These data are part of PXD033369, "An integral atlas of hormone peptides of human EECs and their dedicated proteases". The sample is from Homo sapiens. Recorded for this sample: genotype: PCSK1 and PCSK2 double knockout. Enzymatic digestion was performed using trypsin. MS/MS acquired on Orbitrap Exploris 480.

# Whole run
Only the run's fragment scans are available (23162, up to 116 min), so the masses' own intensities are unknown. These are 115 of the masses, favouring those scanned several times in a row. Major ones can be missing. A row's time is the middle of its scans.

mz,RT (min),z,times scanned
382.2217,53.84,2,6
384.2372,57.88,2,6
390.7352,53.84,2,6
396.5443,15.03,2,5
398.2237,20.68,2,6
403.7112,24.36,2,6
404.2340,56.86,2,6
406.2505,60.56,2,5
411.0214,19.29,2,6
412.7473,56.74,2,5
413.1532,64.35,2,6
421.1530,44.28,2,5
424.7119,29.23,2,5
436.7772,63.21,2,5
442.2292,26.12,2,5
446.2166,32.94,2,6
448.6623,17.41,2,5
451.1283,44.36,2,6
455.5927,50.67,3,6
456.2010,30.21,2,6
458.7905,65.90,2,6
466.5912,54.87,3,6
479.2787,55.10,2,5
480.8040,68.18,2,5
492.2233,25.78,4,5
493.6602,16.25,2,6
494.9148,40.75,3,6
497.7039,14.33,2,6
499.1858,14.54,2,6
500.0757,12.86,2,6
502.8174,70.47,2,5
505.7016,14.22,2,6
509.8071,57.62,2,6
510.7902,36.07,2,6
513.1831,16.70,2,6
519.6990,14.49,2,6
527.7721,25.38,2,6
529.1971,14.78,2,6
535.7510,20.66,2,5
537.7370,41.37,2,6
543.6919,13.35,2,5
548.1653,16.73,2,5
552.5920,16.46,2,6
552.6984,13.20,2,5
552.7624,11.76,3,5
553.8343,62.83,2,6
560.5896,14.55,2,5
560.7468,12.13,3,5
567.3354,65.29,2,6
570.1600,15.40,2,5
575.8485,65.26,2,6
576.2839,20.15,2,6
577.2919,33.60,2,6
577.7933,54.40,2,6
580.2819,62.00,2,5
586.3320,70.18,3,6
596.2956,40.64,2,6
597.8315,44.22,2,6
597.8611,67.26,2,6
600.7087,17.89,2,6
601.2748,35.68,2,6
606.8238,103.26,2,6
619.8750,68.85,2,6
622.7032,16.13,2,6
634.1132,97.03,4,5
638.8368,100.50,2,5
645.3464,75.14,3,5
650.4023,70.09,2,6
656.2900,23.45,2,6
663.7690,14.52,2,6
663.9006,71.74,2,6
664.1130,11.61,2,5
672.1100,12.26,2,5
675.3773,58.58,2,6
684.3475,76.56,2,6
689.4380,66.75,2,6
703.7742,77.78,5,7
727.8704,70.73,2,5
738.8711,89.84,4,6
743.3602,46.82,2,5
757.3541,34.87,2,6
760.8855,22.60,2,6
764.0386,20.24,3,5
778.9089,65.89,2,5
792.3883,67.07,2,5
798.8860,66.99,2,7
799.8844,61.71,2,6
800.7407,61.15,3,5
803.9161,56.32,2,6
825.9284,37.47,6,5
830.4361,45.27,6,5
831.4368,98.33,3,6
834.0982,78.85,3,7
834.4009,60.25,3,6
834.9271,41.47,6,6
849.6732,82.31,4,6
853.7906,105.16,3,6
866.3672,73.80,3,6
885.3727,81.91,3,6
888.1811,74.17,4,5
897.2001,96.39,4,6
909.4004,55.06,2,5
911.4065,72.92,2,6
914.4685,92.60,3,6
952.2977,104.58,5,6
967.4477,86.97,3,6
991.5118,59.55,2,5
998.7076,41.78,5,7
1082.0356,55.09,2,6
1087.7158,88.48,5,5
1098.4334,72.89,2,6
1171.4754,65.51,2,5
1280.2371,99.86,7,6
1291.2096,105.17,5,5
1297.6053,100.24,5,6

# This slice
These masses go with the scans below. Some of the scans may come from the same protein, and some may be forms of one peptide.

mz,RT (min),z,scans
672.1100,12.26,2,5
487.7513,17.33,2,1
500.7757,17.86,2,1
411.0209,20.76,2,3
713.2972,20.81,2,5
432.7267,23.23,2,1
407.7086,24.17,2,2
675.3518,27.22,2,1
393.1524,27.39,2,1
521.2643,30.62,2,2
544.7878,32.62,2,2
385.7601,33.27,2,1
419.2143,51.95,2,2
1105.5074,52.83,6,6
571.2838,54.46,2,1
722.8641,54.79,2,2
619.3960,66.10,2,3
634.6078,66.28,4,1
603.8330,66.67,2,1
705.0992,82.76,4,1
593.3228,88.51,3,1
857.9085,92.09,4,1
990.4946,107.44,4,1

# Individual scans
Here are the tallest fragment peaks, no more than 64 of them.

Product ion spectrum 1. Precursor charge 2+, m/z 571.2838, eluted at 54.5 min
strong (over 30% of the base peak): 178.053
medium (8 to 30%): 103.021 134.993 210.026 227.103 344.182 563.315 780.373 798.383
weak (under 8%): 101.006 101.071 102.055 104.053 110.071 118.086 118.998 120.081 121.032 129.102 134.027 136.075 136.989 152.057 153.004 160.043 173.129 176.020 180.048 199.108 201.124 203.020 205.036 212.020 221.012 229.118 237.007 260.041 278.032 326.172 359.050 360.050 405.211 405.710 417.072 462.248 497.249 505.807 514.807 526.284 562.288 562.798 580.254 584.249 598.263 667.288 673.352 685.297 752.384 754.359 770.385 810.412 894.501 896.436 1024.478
Call: SLMDHTIPEV
Conf.: 99%
What each peak is: 344.182 is y3, 798.383 is b7, 780.373 is b7-18, 173.129 is a2, 685.297 is b6, 118.086 is y1, 667.288 is b6-18, 1024.478 is b9, 110.071 is H immonium, 201.124 is b2, 229.118 is y2-18, 326.172 is y3-18, 770.385 is a7, 102.055 is E immonium, 584.249 is b5, 104.053 is M immonium

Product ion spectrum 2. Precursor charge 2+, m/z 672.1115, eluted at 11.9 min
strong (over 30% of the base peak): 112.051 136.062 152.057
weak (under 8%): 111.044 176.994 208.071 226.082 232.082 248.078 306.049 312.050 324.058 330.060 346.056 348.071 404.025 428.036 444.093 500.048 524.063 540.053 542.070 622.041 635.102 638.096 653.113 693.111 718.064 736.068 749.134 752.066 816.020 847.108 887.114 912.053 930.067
Call: none found

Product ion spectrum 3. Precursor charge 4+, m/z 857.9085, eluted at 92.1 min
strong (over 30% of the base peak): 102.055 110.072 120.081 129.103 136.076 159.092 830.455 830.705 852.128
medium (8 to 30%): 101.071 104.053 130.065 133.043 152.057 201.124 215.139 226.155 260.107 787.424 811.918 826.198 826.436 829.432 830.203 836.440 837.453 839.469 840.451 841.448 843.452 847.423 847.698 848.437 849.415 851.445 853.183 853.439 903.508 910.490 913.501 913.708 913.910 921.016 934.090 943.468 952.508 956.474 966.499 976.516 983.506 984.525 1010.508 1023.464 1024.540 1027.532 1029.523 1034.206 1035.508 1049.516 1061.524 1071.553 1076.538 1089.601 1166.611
Call: unassigned

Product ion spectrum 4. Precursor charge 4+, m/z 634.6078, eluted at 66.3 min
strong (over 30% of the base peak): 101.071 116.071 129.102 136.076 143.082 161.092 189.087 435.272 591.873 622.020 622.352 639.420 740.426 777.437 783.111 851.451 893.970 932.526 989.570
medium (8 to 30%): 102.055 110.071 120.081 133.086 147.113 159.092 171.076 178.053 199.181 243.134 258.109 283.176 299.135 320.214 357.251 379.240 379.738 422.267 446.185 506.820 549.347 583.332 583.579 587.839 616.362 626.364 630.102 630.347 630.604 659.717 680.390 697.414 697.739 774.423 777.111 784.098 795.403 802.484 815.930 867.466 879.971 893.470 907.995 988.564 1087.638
Call: STQEIIPC[Carbamidomethyl]RIHLVWYPGKPLK
Conf.: 99%
What each peak is: 639.420 is y6, 932.526 is y15(2+), 136.076 is Y immonium, 622.352 is y15(3+) isotope, 161.092 is a2, 740.426 is y18(3+), 622.020 is y15(3+), 129.102 is y1-18, 189.087 is b2, 101.071 is Q immonium, 783.111 is y19(3+), 989.570 is y8 isotope, 988.564 is y8, 320.214 is y6(2+), 357.251 is y3, 159.092 is W immonium, 802.484 is y7, 774.423 is b13(2+), 659.717 is y16(3+), 630.347 is prec-17(4+), 171.076 is b2-18, 446.185 is b4, 258.109 is int. QE, 283.176 is int. PGK, 299.135 is b3-18, 110.071 is H immonium, 697.414 is y17(3+), 147.113 is y1, 630.604 is prec-17(4+) isotope, 102.055 is E immonium, 243.134 is int. EI, 867.466 is b14(2+), 1087.638 is y9, 630.102 is prec-18(4+)

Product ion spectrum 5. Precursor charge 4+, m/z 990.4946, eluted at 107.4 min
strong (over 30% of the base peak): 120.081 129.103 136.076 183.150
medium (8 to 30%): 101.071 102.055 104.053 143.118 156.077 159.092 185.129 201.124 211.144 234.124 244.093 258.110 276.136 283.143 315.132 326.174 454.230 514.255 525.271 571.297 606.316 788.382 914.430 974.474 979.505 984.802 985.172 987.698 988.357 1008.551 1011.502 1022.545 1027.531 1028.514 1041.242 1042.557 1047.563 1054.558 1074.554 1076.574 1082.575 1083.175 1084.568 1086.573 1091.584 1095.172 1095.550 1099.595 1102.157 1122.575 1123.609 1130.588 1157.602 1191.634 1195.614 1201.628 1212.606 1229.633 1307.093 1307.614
Call: no peptide assigned

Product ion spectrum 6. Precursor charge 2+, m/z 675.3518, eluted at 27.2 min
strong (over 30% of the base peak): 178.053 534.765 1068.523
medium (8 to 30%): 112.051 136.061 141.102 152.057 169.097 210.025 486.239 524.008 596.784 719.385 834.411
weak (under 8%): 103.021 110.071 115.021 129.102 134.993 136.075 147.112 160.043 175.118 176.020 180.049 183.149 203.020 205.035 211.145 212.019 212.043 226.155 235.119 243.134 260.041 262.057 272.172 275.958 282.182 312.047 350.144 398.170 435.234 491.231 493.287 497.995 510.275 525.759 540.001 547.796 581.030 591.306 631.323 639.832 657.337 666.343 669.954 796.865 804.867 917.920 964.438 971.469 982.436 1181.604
Call: APIPHDGNLYPR
Conf.: 99%
What each peak is: 534.765 is y9(2+), 1068.523 is y9, 169.097 is b2, 486.239 is y8(2+), 834.411 is y7, 141.102 is a2, 719.385 is y6, 971.469 is y8, 235.119 is int. PH, 591.306 is y10(2+), 282.182 is b3, 1181.604 is y10, 666.343 is prec-18(2+), 639.832 is y11(2+), 272.172 is y2, 183.149 is int. PI-28, 110.071 is H immonium, 525.759 is y9-18(2+), 211.145 is int. PI, 136.075 is Y immonium, 350.144 is int. PHD, 631.323 is b6, 175.118 is y1, 435.234 is y3

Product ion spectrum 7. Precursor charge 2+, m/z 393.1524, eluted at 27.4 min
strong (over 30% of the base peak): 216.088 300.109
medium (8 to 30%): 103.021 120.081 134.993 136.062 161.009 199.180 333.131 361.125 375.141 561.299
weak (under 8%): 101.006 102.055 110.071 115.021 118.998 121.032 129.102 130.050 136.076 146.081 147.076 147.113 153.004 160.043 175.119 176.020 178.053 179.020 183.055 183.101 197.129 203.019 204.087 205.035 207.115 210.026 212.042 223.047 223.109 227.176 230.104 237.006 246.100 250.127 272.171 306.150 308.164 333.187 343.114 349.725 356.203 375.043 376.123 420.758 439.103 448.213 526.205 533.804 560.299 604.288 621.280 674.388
Call: unassigned

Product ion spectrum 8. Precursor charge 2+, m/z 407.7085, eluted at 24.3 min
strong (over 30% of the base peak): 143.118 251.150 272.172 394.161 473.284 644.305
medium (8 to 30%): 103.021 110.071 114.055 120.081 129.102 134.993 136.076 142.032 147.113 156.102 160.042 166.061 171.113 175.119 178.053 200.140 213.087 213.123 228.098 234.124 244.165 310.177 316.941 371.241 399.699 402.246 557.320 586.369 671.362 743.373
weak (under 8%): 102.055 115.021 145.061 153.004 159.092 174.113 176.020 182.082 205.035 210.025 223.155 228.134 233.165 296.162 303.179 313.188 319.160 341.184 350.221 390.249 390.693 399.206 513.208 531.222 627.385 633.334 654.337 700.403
Call: AVIHPDY
Conf.: 98%
What each peak is: 143.118 is a2, 394.161 is y3, 644.305 is y5, 171.113 is b2, 136.076 is Y immonium, 110.071 is H immonium, 743.373 is y6, 531.222 is y4, 513.208 is y4-18, 182.082 is y1, 350.221 is int. VIH, 633.334 is b6

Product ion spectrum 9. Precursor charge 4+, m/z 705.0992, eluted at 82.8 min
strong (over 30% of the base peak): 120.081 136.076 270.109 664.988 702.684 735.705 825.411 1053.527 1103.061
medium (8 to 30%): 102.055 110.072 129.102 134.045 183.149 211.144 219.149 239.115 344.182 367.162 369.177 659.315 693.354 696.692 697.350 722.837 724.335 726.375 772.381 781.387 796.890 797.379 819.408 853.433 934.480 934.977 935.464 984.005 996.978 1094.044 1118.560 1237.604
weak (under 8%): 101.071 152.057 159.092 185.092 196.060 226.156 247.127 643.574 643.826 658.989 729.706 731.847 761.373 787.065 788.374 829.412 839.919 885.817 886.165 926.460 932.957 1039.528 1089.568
Call: THTQGQAFSLSVFHHWQIVPGDPLD
Conf.: 90%
What each peak is: 270.109 is int. PGD, 1103.061 is b19(2+), 825.411 is b22(3+), 702.684 is b18(3+), 735.705 is b19(3+), 120.081 is F immonium, 664.988 is b17(3+), 1053.527 is b18(2+), 344.182 is y3, 239.115 is b2, 996.978 is b17(2+), 183.149 is int. PL-28, 1237.604 is b22(2+), 369.177 is int. VPGD, 110.072 is H immonium, 772.381 is y13-17(2+), 134.045 is y1, 211.144 is int. PL, 367.162 is int. PGDP, 724.335 is b7, 1094.044 is b19-18(2+), 932.957 is b16(2+), 159.092 is W immonium, 787.065 is b21(3+), 101.071 is Q immonium, 839.919 is b15(2+), 247.127 is y2

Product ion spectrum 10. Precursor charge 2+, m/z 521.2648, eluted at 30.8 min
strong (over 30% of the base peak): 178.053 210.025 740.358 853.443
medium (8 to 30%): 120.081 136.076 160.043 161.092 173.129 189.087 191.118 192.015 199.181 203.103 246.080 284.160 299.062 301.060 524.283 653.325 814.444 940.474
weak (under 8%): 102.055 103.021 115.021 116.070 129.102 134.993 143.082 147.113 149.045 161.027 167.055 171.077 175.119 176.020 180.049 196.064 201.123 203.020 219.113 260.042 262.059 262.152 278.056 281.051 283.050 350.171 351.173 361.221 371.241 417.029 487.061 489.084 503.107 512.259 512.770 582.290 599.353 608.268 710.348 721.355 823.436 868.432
Call: no confident match

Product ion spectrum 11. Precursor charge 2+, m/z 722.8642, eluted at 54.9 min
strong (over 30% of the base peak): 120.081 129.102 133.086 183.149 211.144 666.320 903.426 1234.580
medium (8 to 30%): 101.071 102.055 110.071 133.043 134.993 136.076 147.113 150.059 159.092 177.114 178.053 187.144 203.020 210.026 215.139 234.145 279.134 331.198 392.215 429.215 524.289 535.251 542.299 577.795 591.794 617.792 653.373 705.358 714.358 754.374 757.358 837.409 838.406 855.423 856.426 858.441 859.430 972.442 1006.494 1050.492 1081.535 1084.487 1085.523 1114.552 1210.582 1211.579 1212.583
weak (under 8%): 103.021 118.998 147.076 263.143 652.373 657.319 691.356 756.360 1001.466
Call: LPPSFPGNKDELM
Conf.: 99%
What each peak is: 666.320 is y12(2+), 1234.580 is y11, 183.149 is a2, 903.426 is y8, 211.144 is b2, 120.081 is F immonium, 102.055 is E immonium, 542.299 is b5, 429.215 is int. PPSF, 591.794 is b11(2+), 617.792 is y11(2+), 524.289 is b5-18, 1050.492 is y9, 150.059 is y1, 263.143 is y2, 657.319 is y12-18(2+)

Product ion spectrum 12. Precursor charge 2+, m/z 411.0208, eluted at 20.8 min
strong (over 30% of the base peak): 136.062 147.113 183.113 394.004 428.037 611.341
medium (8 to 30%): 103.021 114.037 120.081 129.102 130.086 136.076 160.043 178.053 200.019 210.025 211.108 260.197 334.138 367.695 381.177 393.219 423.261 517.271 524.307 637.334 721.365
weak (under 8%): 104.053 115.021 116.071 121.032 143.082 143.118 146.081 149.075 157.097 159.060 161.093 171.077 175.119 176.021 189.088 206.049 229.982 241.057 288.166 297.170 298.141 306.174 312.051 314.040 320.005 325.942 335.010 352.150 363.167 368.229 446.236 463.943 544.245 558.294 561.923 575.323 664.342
Call: not identified

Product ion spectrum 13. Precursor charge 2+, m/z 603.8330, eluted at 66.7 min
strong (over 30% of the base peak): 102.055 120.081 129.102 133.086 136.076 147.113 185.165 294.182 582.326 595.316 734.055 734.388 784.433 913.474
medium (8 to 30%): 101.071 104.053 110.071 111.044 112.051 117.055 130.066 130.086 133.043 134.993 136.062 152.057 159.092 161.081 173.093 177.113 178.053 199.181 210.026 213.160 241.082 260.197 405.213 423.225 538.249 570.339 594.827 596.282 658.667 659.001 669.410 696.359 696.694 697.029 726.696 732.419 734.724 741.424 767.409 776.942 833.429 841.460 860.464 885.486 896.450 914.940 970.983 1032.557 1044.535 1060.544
Call: [Carbamyl]-RLGSLVDEFK
Conf.: 30%
Next best: something unlisted (prob. 70%)
What each peak is: 120.081 is F immonium, 129.102 is y1-18, 913.474 is b8, 147.113 is y1, 595.316 is prec-17(2+), 784.433 is b7, 102.055 is E immonium, 294.182 is y2, 130.086 is y1-17, 1060.544 is b9, 767.409 is b7-17, 669.410 is b6, 896.450 is b8-17, 570.339 is b5, 423.225 is y3, 405.213 is y3-18, 538.249 is y4, 885.486 is a8, 594.827 is prec-18(2+)

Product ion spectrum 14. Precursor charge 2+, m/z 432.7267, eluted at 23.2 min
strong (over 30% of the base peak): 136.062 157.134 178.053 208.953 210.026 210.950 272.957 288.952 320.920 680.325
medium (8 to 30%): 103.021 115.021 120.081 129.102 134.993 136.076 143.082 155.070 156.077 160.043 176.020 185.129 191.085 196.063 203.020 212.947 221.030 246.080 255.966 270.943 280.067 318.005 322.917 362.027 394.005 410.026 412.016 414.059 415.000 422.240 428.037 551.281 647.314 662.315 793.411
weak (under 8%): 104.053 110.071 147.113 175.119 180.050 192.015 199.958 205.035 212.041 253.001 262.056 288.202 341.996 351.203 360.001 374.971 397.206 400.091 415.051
Call: ALEEAGFK
Conf.: 98%
What each peak is: 680.325 is y6, 157.134 is a2, 185.129 is b2, 551.281 is y5, 662.315 is y6-18, 422.240 is y4, 129.102 is y1-18, 120.081 is F immonium, 793.411 is y7, 147.113 is y1, 351.203 is y3, 397.206 is y7(2+)

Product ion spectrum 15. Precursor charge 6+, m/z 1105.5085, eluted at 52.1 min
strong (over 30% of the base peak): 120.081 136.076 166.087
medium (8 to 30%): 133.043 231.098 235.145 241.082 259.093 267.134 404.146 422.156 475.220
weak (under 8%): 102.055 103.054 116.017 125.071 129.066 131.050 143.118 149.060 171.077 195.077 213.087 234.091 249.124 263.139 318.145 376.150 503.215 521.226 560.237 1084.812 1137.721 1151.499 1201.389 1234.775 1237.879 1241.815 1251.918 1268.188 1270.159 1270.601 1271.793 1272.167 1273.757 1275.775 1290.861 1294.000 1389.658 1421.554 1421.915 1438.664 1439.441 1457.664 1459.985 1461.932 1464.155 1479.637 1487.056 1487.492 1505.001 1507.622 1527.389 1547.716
Call: no confident match

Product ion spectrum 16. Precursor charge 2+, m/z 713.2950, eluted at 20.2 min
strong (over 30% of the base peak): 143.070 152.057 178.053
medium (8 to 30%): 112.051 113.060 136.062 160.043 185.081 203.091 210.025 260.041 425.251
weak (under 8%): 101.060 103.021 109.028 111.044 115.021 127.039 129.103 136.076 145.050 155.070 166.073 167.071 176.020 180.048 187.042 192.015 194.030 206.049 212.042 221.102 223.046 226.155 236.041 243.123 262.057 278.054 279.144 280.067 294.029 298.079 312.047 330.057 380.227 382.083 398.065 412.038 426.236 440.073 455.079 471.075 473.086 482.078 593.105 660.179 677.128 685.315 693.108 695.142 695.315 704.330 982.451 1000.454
Call: none found

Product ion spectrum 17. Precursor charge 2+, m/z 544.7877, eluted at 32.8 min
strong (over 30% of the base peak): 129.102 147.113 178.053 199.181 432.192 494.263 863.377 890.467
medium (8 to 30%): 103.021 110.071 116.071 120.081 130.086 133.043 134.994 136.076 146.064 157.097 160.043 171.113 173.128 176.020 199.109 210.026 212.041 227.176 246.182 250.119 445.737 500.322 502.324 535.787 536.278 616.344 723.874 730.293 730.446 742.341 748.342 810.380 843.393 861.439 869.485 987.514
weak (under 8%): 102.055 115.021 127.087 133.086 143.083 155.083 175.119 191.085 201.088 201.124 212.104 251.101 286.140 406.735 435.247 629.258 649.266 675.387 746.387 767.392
Call: TPC[Carbamidomethyl]EEILVK
Conf.: 99%
What each peak is: 494.263 is y8(2+), 147.113 is y1, 890.467 is y7, 129.102 is y1-18, 171.113 is a2, 536.278 is prec-17(2+), 445.737 is y7(2+), 246.182 is y2, 130.086 is y1-17, 199.109 is b2, 133.043 is C(cam) immonium, 535.787 is prec-18(2+), 843.393 is b7, 987.514 is y8, 742.341 is int. PC[Carbamidomethyl]EEIL, 102.055 is E immonium, 629.258 is int. PC[Carbamidomethyl]EEI

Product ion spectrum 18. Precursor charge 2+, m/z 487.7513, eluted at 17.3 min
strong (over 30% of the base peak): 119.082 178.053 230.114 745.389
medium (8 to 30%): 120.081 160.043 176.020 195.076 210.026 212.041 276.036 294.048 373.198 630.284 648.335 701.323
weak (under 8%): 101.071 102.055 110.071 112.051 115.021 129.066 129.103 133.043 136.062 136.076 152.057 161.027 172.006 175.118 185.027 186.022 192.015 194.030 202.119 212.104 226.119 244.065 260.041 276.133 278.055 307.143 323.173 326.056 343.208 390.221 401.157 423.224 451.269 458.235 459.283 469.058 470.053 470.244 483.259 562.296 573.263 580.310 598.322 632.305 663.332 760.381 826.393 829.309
Call: no reliable match

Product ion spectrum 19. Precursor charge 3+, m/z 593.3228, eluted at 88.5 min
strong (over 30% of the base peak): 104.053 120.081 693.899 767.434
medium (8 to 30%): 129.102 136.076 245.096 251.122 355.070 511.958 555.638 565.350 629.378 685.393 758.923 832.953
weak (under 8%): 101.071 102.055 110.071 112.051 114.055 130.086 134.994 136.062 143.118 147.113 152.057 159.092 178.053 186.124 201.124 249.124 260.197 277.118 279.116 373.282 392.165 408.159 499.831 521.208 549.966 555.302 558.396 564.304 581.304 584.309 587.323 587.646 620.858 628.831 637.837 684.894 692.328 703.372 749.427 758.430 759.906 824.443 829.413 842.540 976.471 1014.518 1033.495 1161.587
Call: [Acetyl]-AMFEQMRANVGKLLK
Conf.: 99%
What each peak is: 767.434 is y13(2+), 104.053 is M immonium, 693.899 is y12(2+), 120.081 is F immonium, 629.378 is y11(2+), 832.953 is y14(2+), 555.638 is y14(3+), 129.102 is y1-18, 245.096 is b2, 565.350 is y10(2+), 251.122 is int. MF-28, 511.958 is y13(3+), 758.923 is y13-17(2+), 685.393 is y12-17(2+), 114.055 is b1, 684.894 is y12-18(2+), 260.197 is y2, 147.113 is y1, 392.165 is b3, 758.430 is y13-18(2+), 499.831 is y9(2+), 277.118 is int. FE, 558.396 is y5, 279.116 is int. MF, 102.055 is E immonium, 373.282 is y3, 130.086 is y1-17, 249.124 is int. FE-28, 824.443 is y14-17(2+), 101.071 is Q immonium, 587.323 is prec-18(3+), 186.124 is int. GK, 587.646 is prec-17(3+), 408.159 is int. MFE, 521.208 is b4, 842.540 is y8

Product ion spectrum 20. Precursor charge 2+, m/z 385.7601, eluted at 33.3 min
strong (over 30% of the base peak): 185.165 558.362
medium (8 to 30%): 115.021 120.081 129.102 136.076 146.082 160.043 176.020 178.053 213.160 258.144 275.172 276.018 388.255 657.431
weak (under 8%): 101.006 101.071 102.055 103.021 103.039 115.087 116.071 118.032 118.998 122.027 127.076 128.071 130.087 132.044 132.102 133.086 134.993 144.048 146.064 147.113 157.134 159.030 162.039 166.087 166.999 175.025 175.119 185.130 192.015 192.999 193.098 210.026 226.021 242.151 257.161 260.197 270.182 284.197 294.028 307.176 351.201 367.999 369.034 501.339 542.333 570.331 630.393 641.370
Call: LVGLIQK
Conf.: 99%
What each peak is: 558.362 is y5, 185.165 is a2, 657.431 is y6, 213.160 is b2, 275.172 is y2, 129.102 is y1-18, 388.255 is y3, 258.144 is y2-17, 147.113 is y1, 242.151 is int. IQ, 257.161 is y2-18, 284.197 is int. GLI, 270.182 is b3, 130.087 is y1-17, 101.071 is Q immonium, 501.339 is y4

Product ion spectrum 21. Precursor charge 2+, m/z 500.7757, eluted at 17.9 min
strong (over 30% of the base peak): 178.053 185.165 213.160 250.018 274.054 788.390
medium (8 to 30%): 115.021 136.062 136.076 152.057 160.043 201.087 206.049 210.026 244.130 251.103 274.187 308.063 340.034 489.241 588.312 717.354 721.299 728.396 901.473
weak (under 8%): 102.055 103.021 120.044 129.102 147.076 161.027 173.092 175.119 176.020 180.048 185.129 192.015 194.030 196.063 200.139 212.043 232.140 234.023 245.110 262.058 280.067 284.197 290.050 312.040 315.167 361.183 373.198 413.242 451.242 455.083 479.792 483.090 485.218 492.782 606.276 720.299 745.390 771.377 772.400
Call: VLAEVQEGR
Conf.: 99%
What each peak is: 788.390 is y7, 185.165 is a2, 213.160 is b2, 717.354 is y6, 588.312 is y5, 489.241 is y4, 901.473 is y8, 284.197 is b3, 232.140 is y2, 413.242 is b4, 175.119 is y1, 451.242 is y8(2+), 102.055 is E immonium, 361.183 is y3

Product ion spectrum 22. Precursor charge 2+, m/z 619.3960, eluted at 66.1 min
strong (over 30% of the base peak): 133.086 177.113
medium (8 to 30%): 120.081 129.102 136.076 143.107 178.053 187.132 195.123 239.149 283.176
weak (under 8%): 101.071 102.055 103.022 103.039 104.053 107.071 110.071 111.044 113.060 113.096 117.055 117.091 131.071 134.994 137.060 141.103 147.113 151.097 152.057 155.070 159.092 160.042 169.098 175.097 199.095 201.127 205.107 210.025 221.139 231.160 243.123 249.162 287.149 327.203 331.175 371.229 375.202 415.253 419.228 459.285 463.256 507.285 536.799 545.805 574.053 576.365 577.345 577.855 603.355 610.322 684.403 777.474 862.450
Call: none found

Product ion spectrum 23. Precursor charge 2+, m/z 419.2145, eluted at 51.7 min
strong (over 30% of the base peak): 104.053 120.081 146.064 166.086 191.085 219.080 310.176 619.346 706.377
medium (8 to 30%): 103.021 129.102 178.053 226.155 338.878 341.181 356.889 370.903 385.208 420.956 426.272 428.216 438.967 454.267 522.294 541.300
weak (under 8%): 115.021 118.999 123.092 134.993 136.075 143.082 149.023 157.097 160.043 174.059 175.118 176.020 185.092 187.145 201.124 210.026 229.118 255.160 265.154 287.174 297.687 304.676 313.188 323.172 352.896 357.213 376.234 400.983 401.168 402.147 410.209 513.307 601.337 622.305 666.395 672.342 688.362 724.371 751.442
Call: MSPKDLF
Conf.: 85%
Next best: something unlisted (prob. 15%)
What each peak is: 619.346 is y5, 191.085 is a2, 104.053 is M immonium, 219.080 is b2, 706.377 is y6, 310.176 is y5(2+), 120.081 is F immonium, 166.086 is y1, 454.267 is int. PKDL, 226.155 is int. PK, 341.181 is int. PKD, 522.294 is y4, 428.216 is int. SPKD, 672.342 is b6, 313.188 is int. SPK, 201.124 is int. DL-28, 410.209 is prec-18(2+), 157.097 is int. SP-28, 601.337 is y5-18, 185.092 is int. SP, 688.362 is y6-18, 229.118 is int. DL, 357.213 is int. KDL

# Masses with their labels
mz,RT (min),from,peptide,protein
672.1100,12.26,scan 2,unknown,-
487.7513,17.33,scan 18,unknown,-
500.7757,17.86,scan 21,VLAEVQEGR,RARRES1
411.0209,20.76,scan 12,unknown,-
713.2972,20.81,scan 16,unknown,-
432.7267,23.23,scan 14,ALEEAGFK,CAPN2
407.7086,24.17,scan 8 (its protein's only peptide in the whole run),AVIHPDY,KLK6 (rests on one peptide)
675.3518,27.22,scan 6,APIPHDGNLYPR,SDCBP
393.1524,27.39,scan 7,unknown,-
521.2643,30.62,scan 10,unknown,-
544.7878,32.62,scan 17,TPC[Carbamidomethyl]EEILVK,FLNA
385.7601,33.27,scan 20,LVGLIQK,CAPN2
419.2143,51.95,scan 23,MSPKDLF,EPS8L2
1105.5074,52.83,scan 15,unknown,-
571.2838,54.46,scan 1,SLMDHTIPEV,SDCBP
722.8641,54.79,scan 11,LPPSFPGNKDELM,EPS8L2
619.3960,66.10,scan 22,unknown,-
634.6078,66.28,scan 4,STQEIIPC[Carbamidomethyl]RIHLVWYPGKPLK,RARRES1
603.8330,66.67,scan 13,[Carbamyl]-RLGSLVDEFK (only a guess),"XRCC6, if the peptide is right"
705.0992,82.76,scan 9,THTQGQAFSLSVFHHWQIVPGDPLD,EFTUD2
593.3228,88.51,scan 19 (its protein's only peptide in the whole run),[Acetyl]-AMFEQMRANVGKLLK,EIF3K (rests on one peptide)
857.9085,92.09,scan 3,unknown,-
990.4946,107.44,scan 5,unknown,-

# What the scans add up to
- Scans 1 and 6: 2 peptides of Syntenin-1 (SDCBP, O00560). These scans cover residues 37-48 and 289-298 of its 298 residues.
- Scans 4 and 21: 2 peptides of Retinoic acid receptor responder protein 1 (RARRES1, P49788). These scans cover residues 82-90 and 243-263 of its 294 residues.
- Scans 11 and 23: 2 peptides of Epidermal growth factor receptor kinase substrate 8-like protein 2 (EPS8L2, Q9H6S3). These scans cover residues 27-33 and 575-587 of its 715 residues.
- Scans 14 and 20: 2 peptides of Calpain-2 catalytic subunit (CAPN2, P17655). These scans cover residues 408-414 and 630-637 of its 700 residues.